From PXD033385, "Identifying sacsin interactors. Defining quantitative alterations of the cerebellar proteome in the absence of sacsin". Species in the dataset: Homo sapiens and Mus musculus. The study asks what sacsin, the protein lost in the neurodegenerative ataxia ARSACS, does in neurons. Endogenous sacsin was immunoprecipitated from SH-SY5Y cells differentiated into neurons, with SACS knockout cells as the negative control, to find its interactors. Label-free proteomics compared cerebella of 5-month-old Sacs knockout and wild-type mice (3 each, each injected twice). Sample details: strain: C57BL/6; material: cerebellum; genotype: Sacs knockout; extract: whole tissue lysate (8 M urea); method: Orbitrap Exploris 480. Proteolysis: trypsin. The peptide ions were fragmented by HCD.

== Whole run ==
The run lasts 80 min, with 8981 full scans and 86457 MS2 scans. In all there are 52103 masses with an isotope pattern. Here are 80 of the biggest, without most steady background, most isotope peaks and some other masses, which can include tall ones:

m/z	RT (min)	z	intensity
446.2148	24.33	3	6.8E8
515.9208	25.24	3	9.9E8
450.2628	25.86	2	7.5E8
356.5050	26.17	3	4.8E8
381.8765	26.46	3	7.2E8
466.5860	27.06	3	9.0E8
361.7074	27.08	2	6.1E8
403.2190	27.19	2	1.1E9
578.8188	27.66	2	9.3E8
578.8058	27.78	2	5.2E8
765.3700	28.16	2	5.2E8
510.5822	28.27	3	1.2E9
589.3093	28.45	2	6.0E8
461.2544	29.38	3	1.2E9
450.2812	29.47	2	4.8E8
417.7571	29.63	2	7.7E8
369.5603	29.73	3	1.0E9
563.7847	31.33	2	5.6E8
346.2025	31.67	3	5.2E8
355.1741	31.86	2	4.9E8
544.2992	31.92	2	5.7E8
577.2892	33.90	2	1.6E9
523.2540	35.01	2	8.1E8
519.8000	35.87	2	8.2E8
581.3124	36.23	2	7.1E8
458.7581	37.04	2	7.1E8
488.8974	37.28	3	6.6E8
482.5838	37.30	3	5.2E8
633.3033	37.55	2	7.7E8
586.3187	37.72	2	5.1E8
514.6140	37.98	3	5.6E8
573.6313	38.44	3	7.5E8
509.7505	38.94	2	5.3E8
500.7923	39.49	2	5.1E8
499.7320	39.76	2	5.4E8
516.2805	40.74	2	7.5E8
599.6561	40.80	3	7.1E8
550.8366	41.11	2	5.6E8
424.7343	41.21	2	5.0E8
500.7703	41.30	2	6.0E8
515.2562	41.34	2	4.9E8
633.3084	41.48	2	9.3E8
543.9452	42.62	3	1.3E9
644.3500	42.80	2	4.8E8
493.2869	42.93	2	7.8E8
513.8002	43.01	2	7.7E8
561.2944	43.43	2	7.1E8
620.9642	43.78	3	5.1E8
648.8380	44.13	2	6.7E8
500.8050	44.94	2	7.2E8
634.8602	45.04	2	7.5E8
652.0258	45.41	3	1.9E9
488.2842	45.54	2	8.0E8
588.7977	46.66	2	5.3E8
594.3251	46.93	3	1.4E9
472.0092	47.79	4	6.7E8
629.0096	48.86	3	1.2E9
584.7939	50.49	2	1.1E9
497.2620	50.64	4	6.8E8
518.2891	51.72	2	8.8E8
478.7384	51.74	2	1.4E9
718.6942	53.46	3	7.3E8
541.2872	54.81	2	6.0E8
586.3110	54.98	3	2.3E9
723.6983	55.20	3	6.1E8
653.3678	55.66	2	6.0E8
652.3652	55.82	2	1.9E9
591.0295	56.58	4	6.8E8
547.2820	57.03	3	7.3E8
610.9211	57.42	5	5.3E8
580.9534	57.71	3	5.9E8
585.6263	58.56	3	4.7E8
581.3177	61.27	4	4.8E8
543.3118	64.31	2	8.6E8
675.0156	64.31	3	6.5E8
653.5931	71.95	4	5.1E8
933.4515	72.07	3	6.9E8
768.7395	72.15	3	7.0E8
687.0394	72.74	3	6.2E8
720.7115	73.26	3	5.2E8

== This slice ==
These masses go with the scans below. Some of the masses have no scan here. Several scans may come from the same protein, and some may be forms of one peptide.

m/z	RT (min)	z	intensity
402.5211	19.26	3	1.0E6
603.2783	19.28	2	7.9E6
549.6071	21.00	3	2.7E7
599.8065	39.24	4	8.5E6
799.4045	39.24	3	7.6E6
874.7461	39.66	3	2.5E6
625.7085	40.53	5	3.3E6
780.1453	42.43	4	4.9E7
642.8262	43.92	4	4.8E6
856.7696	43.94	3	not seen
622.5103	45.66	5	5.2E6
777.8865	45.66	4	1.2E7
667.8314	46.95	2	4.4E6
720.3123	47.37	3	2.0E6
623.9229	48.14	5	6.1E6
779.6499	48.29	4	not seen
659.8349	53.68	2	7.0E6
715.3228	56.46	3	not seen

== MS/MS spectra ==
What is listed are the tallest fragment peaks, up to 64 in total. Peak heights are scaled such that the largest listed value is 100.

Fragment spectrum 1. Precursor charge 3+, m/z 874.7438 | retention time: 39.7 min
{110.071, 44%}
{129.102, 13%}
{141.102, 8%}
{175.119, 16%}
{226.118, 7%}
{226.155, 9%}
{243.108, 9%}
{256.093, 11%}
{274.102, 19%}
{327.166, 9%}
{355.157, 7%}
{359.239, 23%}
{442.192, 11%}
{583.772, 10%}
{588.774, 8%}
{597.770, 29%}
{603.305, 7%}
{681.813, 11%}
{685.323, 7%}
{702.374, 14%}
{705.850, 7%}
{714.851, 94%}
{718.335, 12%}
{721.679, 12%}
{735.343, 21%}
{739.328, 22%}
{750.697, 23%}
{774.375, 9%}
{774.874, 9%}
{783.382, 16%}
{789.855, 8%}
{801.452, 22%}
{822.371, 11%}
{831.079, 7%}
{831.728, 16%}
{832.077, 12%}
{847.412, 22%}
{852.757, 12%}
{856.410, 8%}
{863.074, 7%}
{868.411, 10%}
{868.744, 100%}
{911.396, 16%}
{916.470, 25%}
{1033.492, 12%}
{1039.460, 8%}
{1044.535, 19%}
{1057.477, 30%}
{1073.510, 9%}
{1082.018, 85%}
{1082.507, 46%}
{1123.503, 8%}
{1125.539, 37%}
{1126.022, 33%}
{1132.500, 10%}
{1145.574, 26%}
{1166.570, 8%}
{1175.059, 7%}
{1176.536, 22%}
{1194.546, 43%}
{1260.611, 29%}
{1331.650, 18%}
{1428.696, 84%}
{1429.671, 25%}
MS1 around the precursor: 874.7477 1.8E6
Proposed peptide: EGSVSPKEDGAHPADTQDVVEDALR (near certain, 99%)
Fragment matches: 175.119 [y1] | 359.239 [y3] | 603.305 [y5] | 702.374 [y6] | 801.452 [y7] | 916.470 [y8] | 1044.535 [y9] | 1145.574 [y10] | 1260.611 [y11] | 1331.650 [y12] | 1428.696 [y13] | 714.851 [y13++] | 783.382 [y14++] | 847.412 [y16++] | 1033.492 [y19++] | 1082.018 [y20++] | 1125.539 [y21++] | 1175.059 [y22++] | 831.728 [y24+++] | 274.102 [b3] | 1057.477 [b11] | 1194.546 [b12] | 597.770 [b12++] | 681.813 [b14++] | 739.328 [b15++] | 789.855 [b16++] | 911.396 [b18++] | 1132.500 [b22++] | 705.850 [y13-H2O++] | 774.375 [y14-H2O++] | 774.874 [y14-NH3++] | 1073.510 [y20-NH3++] | 1166.570 [y22-NH3++] | 256.093 [b3-H2O] | 355.157 [b4-H2O] | 442.192 [b5-H2O] | 1039.460 [b11-H2O] | 1176.536 [b12-H2O] | 588.774 [b12-H2O++] | 1123.503 [b22-H2O++] | 868.744 [precursor-H2O+++] | 226.155 [int. PK] | 110.071 [imm. H]

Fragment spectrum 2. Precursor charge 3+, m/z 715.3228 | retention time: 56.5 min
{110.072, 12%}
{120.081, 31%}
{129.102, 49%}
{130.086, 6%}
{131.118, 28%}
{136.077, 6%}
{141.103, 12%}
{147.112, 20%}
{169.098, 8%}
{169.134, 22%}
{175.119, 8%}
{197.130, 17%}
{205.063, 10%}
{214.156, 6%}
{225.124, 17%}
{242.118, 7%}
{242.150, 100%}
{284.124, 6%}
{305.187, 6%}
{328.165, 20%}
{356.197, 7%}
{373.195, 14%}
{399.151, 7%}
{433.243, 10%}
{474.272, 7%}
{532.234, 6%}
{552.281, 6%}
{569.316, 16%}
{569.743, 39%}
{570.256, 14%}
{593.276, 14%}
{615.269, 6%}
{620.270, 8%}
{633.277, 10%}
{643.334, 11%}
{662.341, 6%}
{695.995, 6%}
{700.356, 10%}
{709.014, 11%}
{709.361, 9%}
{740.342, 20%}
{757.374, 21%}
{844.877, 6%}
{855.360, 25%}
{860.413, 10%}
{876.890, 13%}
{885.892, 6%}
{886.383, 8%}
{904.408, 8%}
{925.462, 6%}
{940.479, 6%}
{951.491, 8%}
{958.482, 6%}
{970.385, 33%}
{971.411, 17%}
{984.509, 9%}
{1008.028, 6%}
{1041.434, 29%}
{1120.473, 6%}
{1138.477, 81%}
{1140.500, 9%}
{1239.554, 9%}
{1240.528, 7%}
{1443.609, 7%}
Proposed peptide: LQMPVMGM(ox)TPADDFC(cam)QGTK as its M+1 isotope (very likely, 90%)
Fragment matches: 147.112 [y1] | 305.187 [y3] | 433.243 [y4] | 593.276 [y5] | 740.342 [y6] | 855.360 [y7] | 970.385 [y8] | 1041.434 [y9] | 1138.477 [y10] | 569.743 [y10++] | 1239.554 [y11] | 620.270 [y11++] | 1443.609 [y13] | 885.892 [y16++] | 242.150 [b2] | 373.195 [b3] | 569.316 [b5] | 700.356 [b6] | 757.374 [b7] | 904.408 [b8] | 129.102 [y1-H2O] | 130.086 [y1-NH3] | 1120.473 [y10-H2O] | 876.890 [y16-H2O++] | 225.124 [b2-NH3] | 552.281 [b5-NH3] | 886.383 [b8-H2O] | 214.156 [a2] | 141.103 [int. PA-CO] | 169.098 [int. PA] | 169.134 [int. PV-CO] | 197.130 [int. PV] | 205.063 [int. GM(ox)] | 284.124 [int. PAD] | 399.151 [int. PADD] | 633.277 [int. PVMGM(ox)T] | 120.081 [imm. F]

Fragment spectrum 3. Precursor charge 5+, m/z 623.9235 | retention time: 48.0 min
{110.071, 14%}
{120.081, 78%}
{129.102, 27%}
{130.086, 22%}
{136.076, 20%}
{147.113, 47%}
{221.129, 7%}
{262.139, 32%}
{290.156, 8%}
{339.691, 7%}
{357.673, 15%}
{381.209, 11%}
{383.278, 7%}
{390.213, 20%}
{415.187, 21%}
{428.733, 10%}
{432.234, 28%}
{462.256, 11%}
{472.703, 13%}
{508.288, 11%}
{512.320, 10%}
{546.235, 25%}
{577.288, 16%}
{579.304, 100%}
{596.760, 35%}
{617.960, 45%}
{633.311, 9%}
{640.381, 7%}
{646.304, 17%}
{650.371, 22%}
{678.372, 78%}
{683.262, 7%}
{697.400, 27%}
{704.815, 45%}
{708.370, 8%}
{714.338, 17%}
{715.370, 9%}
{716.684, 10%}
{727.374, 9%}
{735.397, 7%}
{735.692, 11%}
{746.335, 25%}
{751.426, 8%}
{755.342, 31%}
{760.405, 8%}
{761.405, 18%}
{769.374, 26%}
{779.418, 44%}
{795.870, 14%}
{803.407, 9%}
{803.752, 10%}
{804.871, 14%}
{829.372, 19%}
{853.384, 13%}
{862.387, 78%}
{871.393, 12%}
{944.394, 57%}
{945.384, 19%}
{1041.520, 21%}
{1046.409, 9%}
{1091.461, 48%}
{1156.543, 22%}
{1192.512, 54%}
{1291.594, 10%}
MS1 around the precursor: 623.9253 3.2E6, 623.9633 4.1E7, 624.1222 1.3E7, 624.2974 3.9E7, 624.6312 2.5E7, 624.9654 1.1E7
Proposed peptide: RLLEQGITGPEGHVLSHPEEVEAEAVYR (very likely, 90%)
Fragment matches: 508.288 [y4] | 708.370 [y6] | 646.304 [y11++] | 716.684 [y19+++] | 735.692 [y20+++] | 769.374 [y21+++] | 383.278 [b3] | 512.320 [b4] | 640.381 [b5] | 697.400 [b6] | 727.374 [b20+++] | 760.405 [b21+++] | 803.407 [b22+++] | 735.397 [b14-H2O++] | 110.071 [imm. H] | 136.076 [imm. Y]

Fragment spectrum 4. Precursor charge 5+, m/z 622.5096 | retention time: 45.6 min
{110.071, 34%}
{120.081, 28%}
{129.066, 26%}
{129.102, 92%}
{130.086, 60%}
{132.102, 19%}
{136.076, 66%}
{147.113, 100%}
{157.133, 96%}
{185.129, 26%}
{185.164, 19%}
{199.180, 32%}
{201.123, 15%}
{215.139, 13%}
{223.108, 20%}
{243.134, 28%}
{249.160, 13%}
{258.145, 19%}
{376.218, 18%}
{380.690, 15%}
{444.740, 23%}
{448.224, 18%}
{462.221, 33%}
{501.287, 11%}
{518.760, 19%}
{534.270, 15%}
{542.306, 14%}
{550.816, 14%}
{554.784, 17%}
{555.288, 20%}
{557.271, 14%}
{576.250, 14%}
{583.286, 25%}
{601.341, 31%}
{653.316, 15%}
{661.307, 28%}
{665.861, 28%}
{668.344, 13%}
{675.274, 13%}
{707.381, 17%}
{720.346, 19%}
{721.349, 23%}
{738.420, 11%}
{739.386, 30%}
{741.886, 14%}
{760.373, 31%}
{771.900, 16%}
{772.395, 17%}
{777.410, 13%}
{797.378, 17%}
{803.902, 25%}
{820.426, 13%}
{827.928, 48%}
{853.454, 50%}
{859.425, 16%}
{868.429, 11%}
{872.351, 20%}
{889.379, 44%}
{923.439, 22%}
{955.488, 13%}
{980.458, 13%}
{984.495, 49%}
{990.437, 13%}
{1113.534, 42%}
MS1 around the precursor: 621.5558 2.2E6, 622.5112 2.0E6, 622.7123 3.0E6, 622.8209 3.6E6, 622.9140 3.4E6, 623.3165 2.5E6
Proposed peptide: ALSDHHVYLEGTLLKPNMVTPGHAC(triox)TQK (long shot, 35%); or something else (likely, 65%)
Fragment matches: 147.113 [y1] | 376.218 [y3] | 889.379 [y8] | 990.437 [y9] | 185.129 [b2] | 661.307 [b6] | 760.373 [b7] | 380.690 [b7++] | 923.439 [b8] | 462.221 [b8++] | 518.760 [b9++] | 583.286 [b10++] | 129.102 [y1-H2O] | 130.086 [y1-NH3] | 258.145 [y2-NH3] | 872.351 [y8-NH3] | 653.316 [b12-H2O++] | 157.133 [a2] | 201.123 [int. LS] | 215.139 [int. TL] | 243.134 [int. LE] | 110.071 [imm. H] | 136.076 [imm. Y]

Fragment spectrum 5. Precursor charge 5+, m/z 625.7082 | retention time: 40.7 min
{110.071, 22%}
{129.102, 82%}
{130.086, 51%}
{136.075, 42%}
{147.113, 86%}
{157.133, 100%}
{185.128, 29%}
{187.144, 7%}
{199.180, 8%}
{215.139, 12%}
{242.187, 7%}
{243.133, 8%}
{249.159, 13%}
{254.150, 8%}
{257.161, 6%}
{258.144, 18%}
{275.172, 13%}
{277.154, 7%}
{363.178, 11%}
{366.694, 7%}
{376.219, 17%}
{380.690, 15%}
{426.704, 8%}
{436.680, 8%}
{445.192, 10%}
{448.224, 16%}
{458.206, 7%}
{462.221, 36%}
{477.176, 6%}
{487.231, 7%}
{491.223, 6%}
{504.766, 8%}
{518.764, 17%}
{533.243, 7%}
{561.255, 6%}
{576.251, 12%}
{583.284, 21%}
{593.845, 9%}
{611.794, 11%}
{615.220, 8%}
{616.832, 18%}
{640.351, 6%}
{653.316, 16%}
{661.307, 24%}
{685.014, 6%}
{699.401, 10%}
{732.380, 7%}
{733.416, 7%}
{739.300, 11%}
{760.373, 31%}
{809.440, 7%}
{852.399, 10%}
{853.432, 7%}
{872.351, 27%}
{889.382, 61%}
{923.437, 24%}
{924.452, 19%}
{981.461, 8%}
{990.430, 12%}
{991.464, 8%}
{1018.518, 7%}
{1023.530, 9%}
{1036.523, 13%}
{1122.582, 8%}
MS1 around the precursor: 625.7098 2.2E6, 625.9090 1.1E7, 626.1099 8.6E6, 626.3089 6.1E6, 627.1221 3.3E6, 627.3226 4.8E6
Proposed peptide: ALSDHHVYLEGTLLKPNM(ox)VTPGHAC(triox)TQK (long shot, 35%); or something else (likely, 65%)
Fragment matches: 147.113 [y1] | 275.172 [y2] | 376.219 [y3] | 889.382 [y8] | 445.192 [y8++] | 990.430 [y9] | 185.128 [b2] | 661.307 [b6] | 760.373 [b7] | 380.690 [b7++] | 923.437 [b8] | 462.221 [b8++] | 1036.523 [b9] | 518.764 [b9++] | 583.284 [b10++] | 611.794 [b11++] | 1018.518 [b18++] | 129.102 [y1-H2O] | 130.086 [y1-NH3] | 257.161 [y2-H2O] | 258.144 [y2-NH3] | 872.351 [y8-NH3] | 436.680 [y8-NH3++] | 254.150 [b3-H2O] | 653.316 [b12-H2O++] | 157.133 [a2] | 732.380 [a7] | 187.144 [int. TL-CO] | 215.139 [int. TL] | 242.187 [int. LK] | 243.133 [int. LE] | 249.159 [int. YL-CO] | 277.154 [int. YL] | 363.178 [int. PGHA] | 458.206 [int. PNM(ox)V] | 487.231 [int. KPNM(ox)] | 615.220 [int. PGHAC(triox)T] | 110.071 [imm. H] | 136.075 [imm. Y]

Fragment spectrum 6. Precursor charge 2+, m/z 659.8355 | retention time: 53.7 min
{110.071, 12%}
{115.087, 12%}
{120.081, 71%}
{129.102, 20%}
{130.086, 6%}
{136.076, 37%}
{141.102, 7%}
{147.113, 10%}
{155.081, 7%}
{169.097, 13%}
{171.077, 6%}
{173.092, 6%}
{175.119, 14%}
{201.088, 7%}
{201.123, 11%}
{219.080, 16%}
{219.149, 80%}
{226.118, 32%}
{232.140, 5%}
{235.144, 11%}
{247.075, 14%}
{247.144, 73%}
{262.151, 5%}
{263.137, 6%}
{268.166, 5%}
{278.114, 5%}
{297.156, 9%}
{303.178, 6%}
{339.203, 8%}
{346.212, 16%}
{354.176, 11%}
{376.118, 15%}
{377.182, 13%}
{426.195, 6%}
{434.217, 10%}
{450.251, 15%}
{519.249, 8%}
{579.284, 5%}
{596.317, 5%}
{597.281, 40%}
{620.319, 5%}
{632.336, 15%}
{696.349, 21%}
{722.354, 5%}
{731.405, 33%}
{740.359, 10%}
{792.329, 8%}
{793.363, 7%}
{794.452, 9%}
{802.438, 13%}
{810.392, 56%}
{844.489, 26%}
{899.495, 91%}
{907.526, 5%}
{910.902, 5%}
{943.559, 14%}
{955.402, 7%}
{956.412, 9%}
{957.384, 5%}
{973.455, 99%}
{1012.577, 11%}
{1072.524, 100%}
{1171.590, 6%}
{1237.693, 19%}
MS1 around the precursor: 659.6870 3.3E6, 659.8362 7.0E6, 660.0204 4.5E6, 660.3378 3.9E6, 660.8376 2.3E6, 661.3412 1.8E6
Proposed peptide: FVVYNVYMAGR (near certain, 99%)
Fragment matches: 175.119 [y1] | 232.140 [y2] | 303.178 [y3] | 434.217 [y4] | 597.281 [y5] | 696.349 [y6] | 810.392 [y7] | 973.455 [y8] | 1072.524 [y9] | 1171.590 [y10] | 247.144 [b2] | 346.212 [b3] | 793.363 [y7-NH3] | 219.149 [a2] | 235.144 [int. VY-CO] | 263.137 [int. VY] | 278.114 [int. YN] | 377.182 [int. VYN] | 120.081 [imm. F] | 136.076 [imm. Y]
Looks chimeric with: EASVGPAQPQLPAVLQESR, charge 3, m/z 659.68; its peaks: 201.088 [b2] | 262.151 [y2] | 519.249 [y4] | 632.336 [y5] | 731.405 [y6] | 740.359 [b8] | 802.438 [y7] | 899.495 [y8] | 1012.577 [y9] | 1237.693 [y11]

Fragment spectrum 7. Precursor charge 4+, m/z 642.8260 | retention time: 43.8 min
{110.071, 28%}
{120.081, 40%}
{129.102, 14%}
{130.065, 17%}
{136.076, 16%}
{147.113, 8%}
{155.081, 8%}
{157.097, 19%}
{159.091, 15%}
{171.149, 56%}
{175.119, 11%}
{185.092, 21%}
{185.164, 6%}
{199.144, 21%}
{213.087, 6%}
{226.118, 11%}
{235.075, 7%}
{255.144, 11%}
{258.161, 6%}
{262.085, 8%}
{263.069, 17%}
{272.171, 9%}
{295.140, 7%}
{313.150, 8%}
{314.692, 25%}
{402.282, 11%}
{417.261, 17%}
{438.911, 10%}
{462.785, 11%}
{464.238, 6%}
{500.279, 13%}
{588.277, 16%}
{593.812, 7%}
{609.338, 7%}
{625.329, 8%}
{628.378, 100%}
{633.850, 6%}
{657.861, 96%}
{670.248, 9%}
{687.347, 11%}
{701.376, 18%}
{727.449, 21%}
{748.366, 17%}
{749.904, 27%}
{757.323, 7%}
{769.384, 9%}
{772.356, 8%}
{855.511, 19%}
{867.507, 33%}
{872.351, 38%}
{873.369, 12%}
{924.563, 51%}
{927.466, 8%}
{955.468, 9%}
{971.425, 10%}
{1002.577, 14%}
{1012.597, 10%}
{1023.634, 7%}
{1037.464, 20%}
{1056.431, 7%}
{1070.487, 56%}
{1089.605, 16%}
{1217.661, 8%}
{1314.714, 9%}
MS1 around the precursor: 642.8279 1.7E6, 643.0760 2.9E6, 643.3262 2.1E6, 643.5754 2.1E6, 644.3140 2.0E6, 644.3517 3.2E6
Proposed peptide: VVTTHSSGWDPSPGASFQVPEVRK (near certain, 99%)
Fragment matches: 147.113 [y1] | 402.282 [y3] | 628.378 [y5] | 314.692 [y5++] | 727.449 [y6] | 855.511 [y7] | 1002.577 [y8] | 1089.605 [y9] | 1217.661 [y11] | 609.338 [y11++] | 1314.714 [y12] | 657.861 [y12++] | 438.911 [y12+++] | 701.376 [y13++] | 749.904 [y14++] | 500.279 [y14+++] | 199.144 [b2] | 625.329 [b6] | 769.384 [b8] | 955.468 [b9] | 1070.487 [b10] | 129.102 [y1-H2O] | 171.149 [a2] | 927.466 [a9] | 155.081 [int. PG] | 157.097 [int. PS-CO] | 185.092 [int. PS] | 213.087 [int. DP] | 226.118 [int. PGA] | 313.150 [int. SPGA] | 588.277 [int. PGASFQ] | 110.071 [imm. H] | 120.081 [imm. F] | 159.091 [imm. W]

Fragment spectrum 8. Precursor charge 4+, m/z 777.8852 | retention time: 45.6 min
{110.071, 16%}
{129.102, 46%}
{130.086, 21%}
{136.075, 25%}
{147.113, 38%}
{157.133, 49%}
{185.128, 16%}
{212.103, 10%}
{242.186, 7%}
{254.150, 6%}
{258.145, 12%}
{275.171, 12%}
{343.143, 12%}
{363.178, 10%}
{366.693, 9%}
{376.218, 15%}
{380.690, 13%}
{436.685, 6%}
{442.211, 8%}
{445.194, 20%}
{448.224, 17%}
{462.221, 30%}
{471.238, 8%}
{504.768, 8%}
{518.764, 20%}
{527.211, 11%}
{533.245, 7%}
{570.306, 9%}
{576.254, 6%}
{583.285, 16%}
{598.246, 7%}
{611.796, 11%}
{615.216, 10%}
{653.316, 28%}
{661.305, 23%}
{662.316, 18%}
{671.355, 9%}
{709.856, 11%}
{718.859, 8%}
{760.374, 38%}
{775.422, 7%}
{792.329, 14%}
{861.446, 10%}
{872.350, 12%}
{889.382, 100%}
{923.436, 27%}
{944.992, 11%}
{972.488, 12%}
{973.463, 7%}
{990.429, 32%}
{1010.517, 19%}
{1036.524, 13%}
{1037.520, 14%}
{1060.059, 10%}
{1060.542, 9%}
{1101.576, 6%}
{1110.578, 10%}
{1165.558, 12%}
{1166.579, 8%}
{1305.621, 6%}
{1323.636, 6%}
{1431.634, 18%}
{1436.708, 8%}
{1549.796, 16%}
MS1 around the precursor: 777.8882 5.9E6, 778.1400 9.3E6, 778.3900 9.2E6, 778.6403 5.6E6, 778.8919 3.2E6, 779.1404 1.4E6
Proposed peptide: ALSDHHVYLEGTLLKPNMVTPGHAC(triox)TQK (very likely, 90%)
Fragment matches: 147.113 [y1] | 275.171 [y2] | 376.218 [y3] | 527.211 [y4] | 598.246 [y5] | 792.329 [y7] | 889.382 [y8] | 445.194 [y8++] | 990.429 [y9] | 1431.634 [y13] | 972.488 [y18++] | 185.128 [b2] | 661.305 [b6] | 760.374 [b7] | 380.690 [b7++] | 923.436 [b8] | 462.221 [b8++] | 1036.524 [b9] | 518.764 [b9++] | 1165.558 [b10] | 583.285 [b10++] | 611.796 [b11++] | 1323.636 [b12] | 662.316 [b12++] | 1436.708 [b13] | 718.859 [b13++] | 1549.796 [b14] | 944.992 [b17++] | 1010.517 [b18++] | 1060.059 [b19++] | 1110.578 [b20++] | 861.446 [b24+++] | 129.102 [y1-H2O] | 130.086 [y1-NH3] | 258.145 [y2-NH3] | 872.350 [y8-NH3] | 436.685 [y8-NH3++] | 254.150 [b3-H2O] | 1305.621 [b12-H2O] | 653.316 [b12-H2O++] | 709.856 [b13-H2O++] | 1101.576 [b20-H2O++] | 157.133 [a2] | 212.103 [int. PN] | 242.186 [int. LK] | 343.143 [int. PNM] | 363.178 [int. PGHA] | 442.211 [int. PNMV] | 471.238 [int. KPNM] | 615.216 [int. PGHAC(triox)T] | 110.071 [imm. H] | 136.075 [imm. Y] | 1037.520 [b9 13C]

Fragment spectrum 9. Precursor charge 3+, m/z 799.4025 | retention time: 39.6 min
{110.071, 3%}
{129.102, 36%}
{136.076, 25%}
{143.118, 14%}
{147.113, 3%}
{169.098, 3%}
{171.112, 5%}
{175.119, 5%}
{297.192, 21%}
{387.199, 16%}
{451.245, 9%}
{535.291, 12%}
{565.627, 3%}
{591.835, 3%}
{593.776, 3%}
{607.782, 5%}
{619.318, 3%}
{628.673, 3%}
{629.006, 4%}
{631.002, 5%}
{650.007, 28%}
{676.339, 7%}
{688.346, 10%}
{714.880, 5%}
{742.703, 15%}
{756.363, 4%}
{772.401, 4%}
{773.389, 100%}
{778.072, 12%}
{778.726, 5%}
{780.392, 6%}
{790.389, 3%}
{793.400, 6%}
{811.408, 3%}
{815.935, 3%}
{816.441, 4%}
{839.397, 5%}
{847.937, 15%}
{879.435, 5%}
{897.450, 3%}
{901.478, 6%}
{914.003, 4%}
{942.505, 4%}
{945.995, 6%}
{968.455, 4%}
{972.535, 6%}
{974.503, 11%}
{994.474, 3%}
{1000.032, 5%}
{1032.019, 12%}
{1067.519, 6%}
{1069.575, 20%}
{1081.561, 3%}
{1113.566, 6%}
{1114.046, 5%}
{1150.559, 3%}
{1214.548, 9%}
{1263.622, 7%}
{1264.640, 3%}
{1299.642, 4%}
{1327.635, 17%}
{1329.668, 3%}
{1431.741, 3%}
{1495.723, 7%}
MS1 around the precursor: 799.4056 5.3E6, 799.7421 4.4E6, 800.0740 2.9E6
Proposed peptide: GLYDGPVHEVM(ox)LPAKPGSGTQAR (near certain, 99%)
Fragment matches: 175.119 [y1] | 619.318 [y6] | 676.339 [y7] | 773.389 [y8] | 387.199 [y8++] | 901.478 [y9] | 451.245 [y9++] | 972.535 [y10] | 1069.575 [y11] | 535.291 [y11++] | 591.835 [y12++] | 714.880 [y14++] | 847.937 [y16++] | 945.995 [y18++] | 974.503 [y19++] | 1032.019 [y20++] | 688.346 [y20+++] | 1113.566 [y21++] | 742.703 [y21+++] | 171.112 [b2] | 839.397 [b8] | 968.455 [b9] | 1067.519 [b10] | 1214.548 [b11] | 607.782 [b11++] | 1327.635 [b12] | 1495.723 [b14] | 756.363 [y8-NH3] | 815.935 [y16-CH4SO++] | 914.003 [y18-CH4SO++] | 942.505 [y19-CH4SO++] | 1150.559 [b11-CH4SO] | 143.118 [a2] | 811.408 [a8] | 1299.642 [a12] | 778.072 [precursor-CH4SO+++] | 793.400 [precursor-H2O+++] | 169.098 [int. PA] | 297.192 [int. PAK] | 110.071 [imm. H] | 136.076 [imm. Y] | 816.441 [y16-CH4SO++ 13C]

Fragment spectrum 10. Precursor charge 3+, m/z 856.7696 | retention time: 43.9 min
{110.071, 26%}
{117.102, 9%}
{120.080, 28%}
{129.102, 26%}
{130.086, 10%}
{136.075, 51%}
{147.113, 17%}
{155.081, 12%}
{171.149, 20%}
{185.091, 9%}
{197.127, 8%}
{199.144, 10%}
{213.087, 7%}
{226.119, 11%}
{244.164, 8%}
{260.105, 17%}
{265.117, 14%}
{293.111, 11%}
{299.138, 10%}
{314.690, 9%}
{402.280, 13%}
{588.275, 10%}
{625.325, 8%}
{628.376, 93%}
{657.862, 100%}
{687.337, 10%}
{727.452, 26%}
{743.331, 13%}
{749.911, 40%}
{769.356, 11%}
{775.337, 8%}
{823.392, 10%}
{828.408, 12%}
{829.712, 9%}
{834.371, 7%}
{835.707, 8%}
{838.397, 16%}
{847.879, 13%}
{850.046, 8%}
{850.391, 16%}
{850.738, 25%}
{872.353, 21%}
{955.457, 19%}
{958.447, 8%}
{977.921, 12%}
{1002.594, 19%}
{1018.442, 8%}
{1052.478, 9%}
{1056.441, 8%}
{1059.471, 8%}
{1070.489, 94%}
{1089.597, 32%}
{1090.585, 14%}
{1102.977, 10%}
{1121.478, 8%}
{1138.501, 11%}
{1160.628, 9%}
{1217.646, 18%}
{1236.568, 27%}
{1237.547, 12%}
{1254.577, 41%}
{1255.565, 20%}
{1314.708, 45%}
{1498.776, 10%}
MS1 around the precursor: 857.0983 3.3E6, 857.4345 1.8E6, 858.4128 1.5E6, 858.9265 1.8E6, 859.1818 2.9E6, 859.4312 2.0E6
The same neutral mass as scan 7, in a different charge state and at about the same time. Recurring here: that scan's y5, y5++, y6, y9, y11, y12, y12++ and y14++.
Proposed peptide: VVTTHSSGWDPSPGASFQVPEVRK (near certain, 99%)
Fragment matches: 147.113 [y1] | 402.280 [y3] | 628.376 [y5] | 314.690 [y5++] | 727.452 [y6] | 1089.597 [y9] | 1160.628 [y10] | 1217.646 [y11] | 1314.708 [y12] | 657.862 [y12++] | 1498.776 [y14] | 749.911 [y14++] | 199.144 [b2] | 625.325 [b6] | 955.457 [b9] | 1070.489 [b10] | 1254.577 [b12] | 129.102 [y1-H2O] | 130.086 [y1-NH3] | 1052.478 [b10-H2O] | 1236.568 [b12-H2O] | 171.149 [a2] | 155.081 [int. PG] | 185.091 [int. PS] | 197.127 [int. VP] | 213.087 [int. DP] | 226.119 [int. PGA] | 588.275 [int. PGASFQ] | 110.071 [imm. H] | 120.080 [imm. F]

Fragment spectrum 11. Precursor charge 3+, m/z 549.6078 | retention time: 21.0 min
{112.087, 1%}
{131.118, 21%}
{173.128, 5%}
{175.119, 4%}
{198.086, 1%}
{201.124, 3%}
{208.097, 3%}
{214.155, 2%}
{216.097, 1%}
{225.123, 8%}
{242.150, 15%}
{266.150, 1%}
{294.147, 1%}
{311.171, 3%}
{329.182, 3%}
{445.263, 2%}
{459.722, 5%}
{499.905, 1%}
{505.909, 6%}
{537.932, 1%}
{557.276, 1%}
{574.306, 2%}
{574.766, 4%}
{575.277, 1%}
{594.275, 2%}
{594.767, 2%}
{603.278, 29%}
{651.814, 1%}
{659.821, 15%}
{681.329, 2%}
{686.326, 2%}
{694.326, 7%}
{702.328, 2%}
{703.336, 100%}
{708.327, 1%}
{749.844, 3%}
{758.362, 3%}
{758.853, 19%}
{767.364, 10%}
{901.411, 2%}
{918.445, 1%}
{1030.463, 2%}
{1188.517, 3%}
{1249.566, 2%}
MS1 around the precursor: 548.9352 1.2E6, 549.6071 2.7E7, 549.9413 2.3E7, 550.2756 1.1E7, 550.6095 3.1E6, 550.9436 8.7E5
Proposed peptide: LQSIGTENTEENRR (near certain, 98%)
Fragment matches: 175.119 [y1] | 445.263 [y3] | 574.306 [y4] | 918.445 [y7] | 459.722 [y7++] | 574.766 [y9++] | 603.278 [y10++] | 659.821 [y11++] | 767.364 [y13++] | 242.150 [b2] | 329.182 [b3] | 557.276 [y4-NH3] | 686.326 [y5-NH3] | 901.411 [y7-NH3] | 1030.463 [y8-NH3] | 1188.517 [y10-NH3] | 594.275 [y10-H2O++] | 594.767 [y10-NH3++] | 694.326 [y12-H2O++] | 758.362 [y13-H2O++] | 758.853 [y13-NH3++] | 225.123 [b2-NH3] | 311.171 [b3-H2O] | 214.155 [a2] | 173.128 [int. SI-CO] | 198.086 [int. QS-H2O] | 201.124 [int. SI] | 216.097 [int. QS] | 112.087 [imm. R-NH3]

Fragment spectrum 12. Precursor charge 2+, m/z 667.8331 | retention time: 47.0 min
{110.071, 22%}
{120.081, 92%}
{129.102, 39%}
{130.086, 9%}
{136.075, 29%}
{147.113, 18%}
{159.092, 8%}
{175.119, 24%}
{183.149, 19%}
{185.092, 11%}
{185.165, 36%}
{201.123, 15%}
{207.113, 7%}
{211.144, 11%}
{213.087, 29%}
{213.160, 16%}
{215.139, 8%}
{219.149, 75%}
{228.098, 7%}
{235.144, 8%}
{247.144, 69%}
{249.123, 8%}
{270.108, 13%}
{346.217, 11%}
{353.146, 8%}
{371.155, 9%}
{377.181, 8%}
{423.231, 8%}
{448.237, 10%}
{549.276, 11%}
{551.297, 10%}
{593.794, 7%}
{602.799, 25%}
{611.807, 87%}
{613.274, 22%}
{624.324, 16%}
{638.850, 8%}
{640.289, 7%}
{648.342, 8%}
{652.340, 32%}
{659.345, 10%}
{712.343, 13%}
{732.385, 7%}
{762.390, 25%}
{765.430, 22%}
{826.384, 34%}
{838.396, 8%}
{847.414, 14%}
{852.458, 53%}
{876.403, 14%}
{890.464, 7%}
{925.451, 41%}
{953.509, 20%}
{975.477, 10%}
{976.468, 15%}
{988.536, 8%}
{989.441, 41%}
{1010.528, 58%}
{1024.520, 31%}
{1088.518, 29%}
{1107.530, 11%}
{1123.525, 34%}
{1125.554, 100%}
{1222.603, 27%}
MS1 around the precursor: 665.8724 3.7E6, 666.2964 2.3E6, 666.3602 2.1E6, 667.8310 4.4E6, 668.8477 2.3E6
Against scan 6, this peptide measures about 16.00 Da heavier. The peaks in common include scan 6's b2 and y1. Shifted by that mass: scan 6's y5 to 613.274, y6 to 712.343, y7 to 826.384, y8 to 989.441, y9 to 1088.518.
Proposed peptide: FVVYNVYM(ox)AGR (near certain, 99%)
Fragment matches: 175.119 [y1] | 613.274 [y5] | 712.343 [y6] | 826.384 [y7] | 989.441 [y8] | 1088.518 [y9] | 247.144 [b2] | 549.276 [y5-CH4SO] | 648.342 [y6-CH4SO] | 762.390 [y7-CH4SO] | 925.451 [y8-CH4SO] | 1024.520 [y9-CH4SO] | 219.149 [a2] | 377.181 [int. VYN] | 120.081 [imm. F] | 136.075 [imm. Y]

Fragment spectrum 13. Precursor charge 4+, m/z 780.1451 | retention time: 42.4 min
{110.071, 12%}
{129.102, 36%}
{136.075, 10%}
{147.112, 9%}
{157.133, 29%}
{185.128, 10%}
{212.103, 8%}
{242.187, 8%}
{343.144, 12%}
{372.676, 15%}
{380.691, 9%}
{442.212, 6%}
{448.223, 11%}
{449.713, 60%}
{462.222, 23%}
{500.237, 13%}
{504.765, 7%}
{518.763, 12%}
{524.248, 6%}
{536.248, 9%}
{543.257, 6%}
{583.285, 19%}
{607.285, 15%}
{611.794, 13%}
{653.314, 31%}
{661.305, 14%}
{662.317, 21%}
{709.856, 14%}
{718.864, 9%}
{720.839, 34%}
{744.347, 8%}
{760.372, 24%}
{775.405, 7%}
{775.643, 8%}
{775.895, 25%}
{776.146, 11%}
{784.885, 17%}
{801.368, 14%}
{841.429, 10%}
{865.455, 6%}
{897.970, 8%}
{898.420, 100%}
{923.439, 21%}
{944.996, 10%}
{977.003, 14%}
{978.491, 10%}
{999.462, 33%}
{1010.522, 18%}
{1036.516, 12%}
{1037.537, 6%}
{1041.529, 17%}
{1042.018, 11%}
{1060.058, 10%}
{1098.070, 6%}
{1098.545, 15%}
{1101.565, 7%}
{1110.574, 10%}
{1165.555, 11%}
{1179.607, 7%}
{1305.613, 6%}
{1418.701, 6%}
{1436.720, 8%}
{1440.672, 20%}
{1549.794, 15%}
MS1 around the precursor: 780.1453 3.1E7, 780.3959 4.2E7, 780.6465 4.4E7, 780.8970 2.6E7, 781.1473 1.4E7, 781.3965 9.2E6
Relative to scan 8, this peptide measures about 9.04 Da heavier. Recurring here: scan 8's b13, b13++, b14, b17++, b18++, b19++, b20++ and y1. Moved by the same mass, divided by the ion's charge: that scan's y4 to 536.248, y5 to 607.285, y7 to 801.368, y8 to 898.420, y8++ to 449.713.
Proposed peptide: ALSDHHVYLEGTLLKPNMVTPGHAC(cam)TQK (near certain, 99%)
Fragment matches: 147.112 [y1] | 536.248 [y4] | 607.285 [y5] | 744.347 [y6] | 372.676 [y6++] | 801.368 [y7] | 898.420 [y8] | 449.713 [y8++] | 999.462 [y9] | 500.237 [y9++] | 1098.545 [y10] | 1440.672 [y13] | 720.839 [y13++] | 784.885 [y14++] | 841.429 [y15++] | 897.970 [y16++] | 977.003 [y18++] | 1041.529 [y19++] | 1098.070 [y20++] | 1179.607 [y21++] | 865.455 [y23+++] | 978.491 [y26+++] | 185.128 [b2] | 524.248 [b5] | 661.305 [b6] | 760.372 [b7] | 380.691 [b7++] | 923.439 [b8] | 462.222 [b8++] | 1036.516 [b9] | 518.763 [b9++] | 1165.555 [b10] | 583.285 [b10++] | 611.794 [b11++] | 662.317 [b12++] | 1436.720 [b13] | 718.864 [b13++] | 1549.794 [b14] | 775.405 [b14++] | 944.996 [b17++] | 1010.522 [b18++] | 1060.058 [b19++] | 1110.574 [b20++] | 129.102 [y1-H2O] | 1305.613 [b12-H2O] | 653.314 [b12-H2O++] | 1418.701 [b13-H2O] | 709.856 [b13-H2O++] | 1101.565 [b20-H2O++] | 157.133 [a2] | 775.643 [precursor-H2O++++] | 775.895 [precursor-NH3++++] | 212.103 [int. PN] | 242.187 [int. LK] | 343.144 [int. PNM] | 442.212 [int. PNMV] | 543.257 [int. PNMVT] | 110.071 [imm. H] | 136.075 [imm. Y] | 776.146 [precursor-NH3++++ 13C]

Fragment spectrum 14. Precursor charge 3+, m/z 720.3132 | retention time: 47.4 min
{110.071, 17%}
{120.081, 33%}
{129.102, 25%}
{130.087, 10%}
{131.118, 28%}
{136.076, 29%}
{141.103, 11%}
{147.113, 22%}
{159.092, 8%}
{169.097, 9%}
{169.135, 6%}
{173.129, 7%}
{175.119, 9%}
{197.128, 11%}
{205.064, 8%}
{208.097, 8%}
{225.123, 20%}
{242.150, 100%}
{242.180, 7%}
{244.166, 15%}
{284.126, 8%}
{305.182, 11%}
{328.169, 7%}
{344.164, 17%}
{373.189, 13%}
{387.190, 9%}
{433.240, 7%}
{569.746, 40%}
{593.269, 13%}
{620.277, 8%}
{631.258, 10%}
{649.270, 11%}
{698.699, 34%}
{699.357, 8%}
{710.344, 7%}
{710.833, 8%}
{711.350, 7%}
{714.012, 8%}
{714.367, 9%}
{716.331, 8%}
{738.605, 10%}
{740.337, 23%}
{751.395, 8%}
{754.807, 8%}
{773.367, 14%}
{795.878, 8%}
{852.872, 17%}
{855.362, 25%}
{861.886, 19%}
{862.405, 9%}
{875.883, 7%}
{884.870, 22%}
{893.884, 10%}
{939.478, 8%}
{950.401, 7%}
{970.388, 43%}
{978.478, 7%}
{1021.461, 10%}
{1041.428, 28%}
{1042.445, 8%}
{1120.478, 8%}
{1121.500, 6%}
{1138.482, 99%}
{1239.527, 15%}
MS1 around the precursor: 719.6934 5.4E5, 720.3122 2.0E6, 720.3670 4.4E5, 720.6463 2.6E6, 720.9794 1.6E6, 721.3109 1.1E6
Proposed peptide: LQMPVM(ox)GM(ox)TPADDFC(cam)QGTK (near certain, 98%)
Fragment matches: 147.113 [y1] | 305.182 [y3] | 433.240 [y4] | 593.269 [y5] | 740.337 [y6] | 855.362 [y7] | 970.388 [y8] | 1041.428 [y9] | 1138.482 [y10] | 569.746 [y10++] | 1239.527 [y11] | 620.277 [y11++] | 893.884 [y16++] | 242.150 [b2] | 373.189 [b3] | 773.367 [b7] | 1021.461 [b9] | 129.102 [y1-H2O] | 130.087 [y1-NH3] | 1120.478 [y10-H2O] | 884.870 [y16-H2O++] | 950.401 [y17-H2O++] | 225.123 [b2-NH3] | 141.103 [int. PA-CO] | 169.097 [int. PA] | 169.135 [int. PV-CO] | 197.128 [int. PV] | 205.064 [int. M(ox)G] | 328.169 [int. MPV] | 344.164 [int. PVM(ox)] | 649.270 [int. PVM(ox)GM(ox)T] | 120.081 [imm. F]

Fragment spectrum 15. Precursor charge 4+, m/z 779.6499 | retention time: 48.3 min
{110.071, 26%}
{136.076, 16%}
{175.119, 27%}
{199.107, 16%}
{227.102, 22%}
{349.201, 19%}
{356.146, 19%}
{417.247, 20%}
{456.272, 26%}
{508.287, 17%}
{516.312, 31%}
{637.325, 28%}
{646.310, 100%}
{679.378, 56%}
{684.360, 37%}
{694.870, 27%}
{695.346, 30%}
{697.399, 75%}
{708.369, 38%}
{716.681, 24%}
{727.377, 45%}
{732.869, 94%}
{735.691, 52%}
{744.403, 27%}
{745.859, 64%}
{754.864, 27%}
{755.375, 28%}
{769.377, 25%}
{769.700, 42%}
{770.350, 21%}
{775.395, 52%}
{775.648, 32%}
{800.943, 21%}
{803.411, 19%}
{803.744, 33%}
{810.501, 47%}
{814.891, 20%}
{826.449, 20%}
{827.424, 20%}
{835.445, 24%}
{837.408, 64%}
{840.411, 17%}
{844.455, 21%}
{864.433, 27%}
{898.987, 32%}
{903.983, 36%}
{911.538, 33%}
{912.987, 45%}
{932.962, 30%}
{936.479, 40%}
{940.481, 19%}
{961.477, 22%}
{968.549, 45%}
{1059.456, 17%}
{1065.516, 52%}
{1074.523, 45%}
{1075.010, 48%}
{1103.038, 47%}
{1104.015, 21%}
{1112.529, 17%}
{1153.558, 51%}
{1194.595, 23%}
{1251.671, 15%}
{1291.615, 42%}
Same neutral mass as scan 3, in a different charge state and at about the same time. The peaks in common include that scan's b20+++, b22+++, y4, y6, y11++, y19+++, y20+++ and y21+++.
Proposed peptide: RLLEQGITGPEGHVLSHPEEVEAEAVYR (near certain, 99%)
Fragment matches: 175.119 [y1] | 508.287 [y4] | 637.325 [y5] | 708.369 [y6] | 837.408 [y7] | 936.479 [y8] | 1065.516 [y9] | 1291.615 [y11] | 646.310 [y11++] | 814.891 [y14++] | 864.433 [y15++] | 932.962 [y16++] | 961.477 [y17++] | 1074.523 [y19++] | 716.681 [y19+++] | 1103.038 [y20++] | 735.691 [y20+++] | 1153.558 [y21++] | 769.377 [y21+++] | 697.399 [b6] | 349.201 [b6++] | 911.538 [b8] | 456.272 [b8++] | 968.549 [b9] | 1251.671 [b12] | 694.870 [b13++] | 744.403 [b14++] | 800.943 [b15++] | 844.455 [b16++] | 912.987 [b17++] | 684.360 [b19+++] | 727.377 [b20+++] | 803.411 [b22+++] | 835.445 [b16-H2O++] | 903.983 [b17-H2O++] | 775.395 [precursor-NH3++++] | 199.107 [int. PE-CO] | 227.102 [int. PE] | 356.146 [int. PEE] | 110.071 [imm. H] | 136.076 [imm. Y] | 775.648 [precursor-NH3++++ 13C] | 803.744 [b22+++ 13C]
Looks chimeric with: TDEHVIDQGDDGDNFYVIER, charge 3, m/z 779.68; its peaks: 417.247 [y3] | 516.312 [y4] | 679.378 [y5] | 826.449 [y6]

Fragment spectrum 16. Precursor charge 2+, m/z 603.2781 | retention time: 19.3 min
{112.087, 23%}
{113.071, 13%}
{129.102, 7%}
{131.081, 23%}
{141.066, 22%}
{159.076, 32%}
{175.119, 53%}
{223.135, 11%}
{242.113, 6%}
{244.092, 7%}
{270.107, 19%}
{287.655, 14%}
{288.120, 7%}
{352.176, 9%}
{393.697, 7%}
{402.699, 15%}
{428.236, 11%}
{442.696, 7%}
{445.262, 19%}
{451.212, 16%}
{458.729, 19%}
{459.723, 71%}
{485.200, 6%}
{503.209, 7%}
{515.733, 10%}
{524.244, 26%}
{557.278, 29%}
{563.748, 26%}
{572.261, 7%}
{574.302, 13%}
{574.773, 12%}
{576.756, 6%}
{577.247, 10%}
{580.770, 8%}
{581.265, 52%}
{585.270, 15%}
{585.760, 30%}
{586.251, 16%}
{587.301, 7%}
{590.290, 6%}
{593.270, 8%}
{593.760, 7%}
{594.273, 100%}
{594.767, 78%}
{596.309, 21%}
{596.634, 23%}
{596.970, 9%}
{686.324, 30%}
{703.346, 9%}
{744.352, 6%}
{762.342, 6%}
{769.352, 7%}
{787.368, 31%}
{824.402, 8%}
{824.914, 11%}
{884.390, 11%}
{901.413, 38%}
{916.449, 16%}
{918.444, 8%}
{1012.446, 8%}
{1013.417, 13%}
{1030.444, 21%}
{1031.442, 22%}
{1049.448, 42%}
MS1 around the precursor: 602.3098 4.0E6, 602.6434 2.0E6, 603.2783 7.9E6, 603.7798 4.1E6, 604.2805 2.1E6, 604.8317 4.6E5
Relative to scan 11, this peptide measures about 441.26 Da lighter. Recurring here: scan 11's y1, y3, y4, y7, y7++ and y9++.
Proposed peptide: GTENTEENRR (near certain, 99%)
Fragment matches: 175.119 [y1] | 445.262 [y3] | 574.302 [y4] | 703.346 [y5] | 352.176 [y5++] | 402.699 [y6++] | 918.444 [y7] | 459.723 [y7++] | 524.244 [y8++] | 574.773 [y9++] | 159.076 [b2] | 288.120 [b3] | 503.209 [b5] | 1031.442 [b9] | 428.236 [y3-NH3] | 557.278 [y4-NH3] | 686.324 [y5-NH3] | 787.368 [y6-NH3] | 393.697 [y6-H2O++] | 901.413 [y7-NH3] | 451.212 [y7-NH3++] | 1030.444 [y8-NH3] | 515.733 [y8-NH3++] | 141.066 [b2-H2O] | 270.107 [b3-H2O] | 485.200 [b5-H2O] | 1013.417 [b9-H2O] | 131.081 [a2] | 594.273 [precursor-H2O++] | 594.767 [precursor-NH3++] | 244.092 [int. EN] | 112.087 [imm. R-NH3]

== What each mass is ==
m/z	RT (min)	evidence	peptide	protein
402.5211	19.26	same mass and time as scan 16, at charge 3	GTENTEENRR	Aldoa
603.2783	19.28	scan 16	GTENTEENRR	Aldoa
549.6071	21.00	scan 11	LQSIGTENTEENRR	Aldoa
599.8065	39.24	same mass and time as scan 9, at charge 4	GLYDGPVHEVM(ox)LPAKPGSGTQAR	Dpysl4
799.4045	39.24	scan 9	GLYDGPVHEVM(ox)LPAKPGSGTQAR	Dpysl4
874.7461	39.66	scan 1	EGSVSPKEDGAHPADTQDVVEDALR	Tmx4
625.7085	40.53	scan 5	ALSDHHVYLEGTLLKPNM(ox)VTPGHAC(triox)TQK (only a guess)	Aldoa, if the peptide is right
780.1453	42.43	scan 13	ALSDHHVYLEGTLLKPNMVTPGHAC(cam)TQK	Aldoa
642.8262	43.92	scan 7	VVTTHSSGWDPSPGASFQVPEVRK	Map6d1
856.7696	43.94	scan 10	VVTTHSSGWDPSPGASFQVPEVRK	Map6d1
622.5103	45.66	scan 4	ALSDHHVYLEGTLLKPNMVTPGHAC(triox)TQK (only a guess)	Aldoa, if the peptide is right
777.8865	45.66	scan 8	ALSDHHVYLEGTLLKPNMVTPGHAC(triox)TQK	Aldoa
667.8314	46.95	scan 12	FVVYNVYM(ox)AGR	Snx27
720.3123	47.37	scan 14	LQMPVM(ox)GM(ox)TPADDFC(cam)QGTK	Dpysl4
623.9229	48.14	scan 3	RLLEQGITGPEGHVLSHPEEVEAEAVYR	Dpysl4
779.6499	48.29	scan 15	RLLEQGITGPEGHVLSHPEEVEAEAVYR	Dpysl4
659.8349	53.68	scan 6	FVVYNVYMAGR	Snx27
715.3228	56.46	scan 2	LQMPVMGM(ox)TPADDFC(cam)QGTK as its M+1 isotope	Dpysl4

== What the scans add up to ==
- Scans 2, 3, 9, 14 and 15: 3 peptides of Dihydropyrimidinase-related protein 4 (Dpysl4, O35098). These scans cover residues 76-94, 211-238 and 497-519 of its 572 residues.
- Scans 8, 11, 13 and 16: 3 peptides of Fructose-bisphosphate aldolase A (Aldoa, P05064). These scans cover residues 44-57 and 216-243 of its 364 residues. Scans 4 and 5 may belong here too.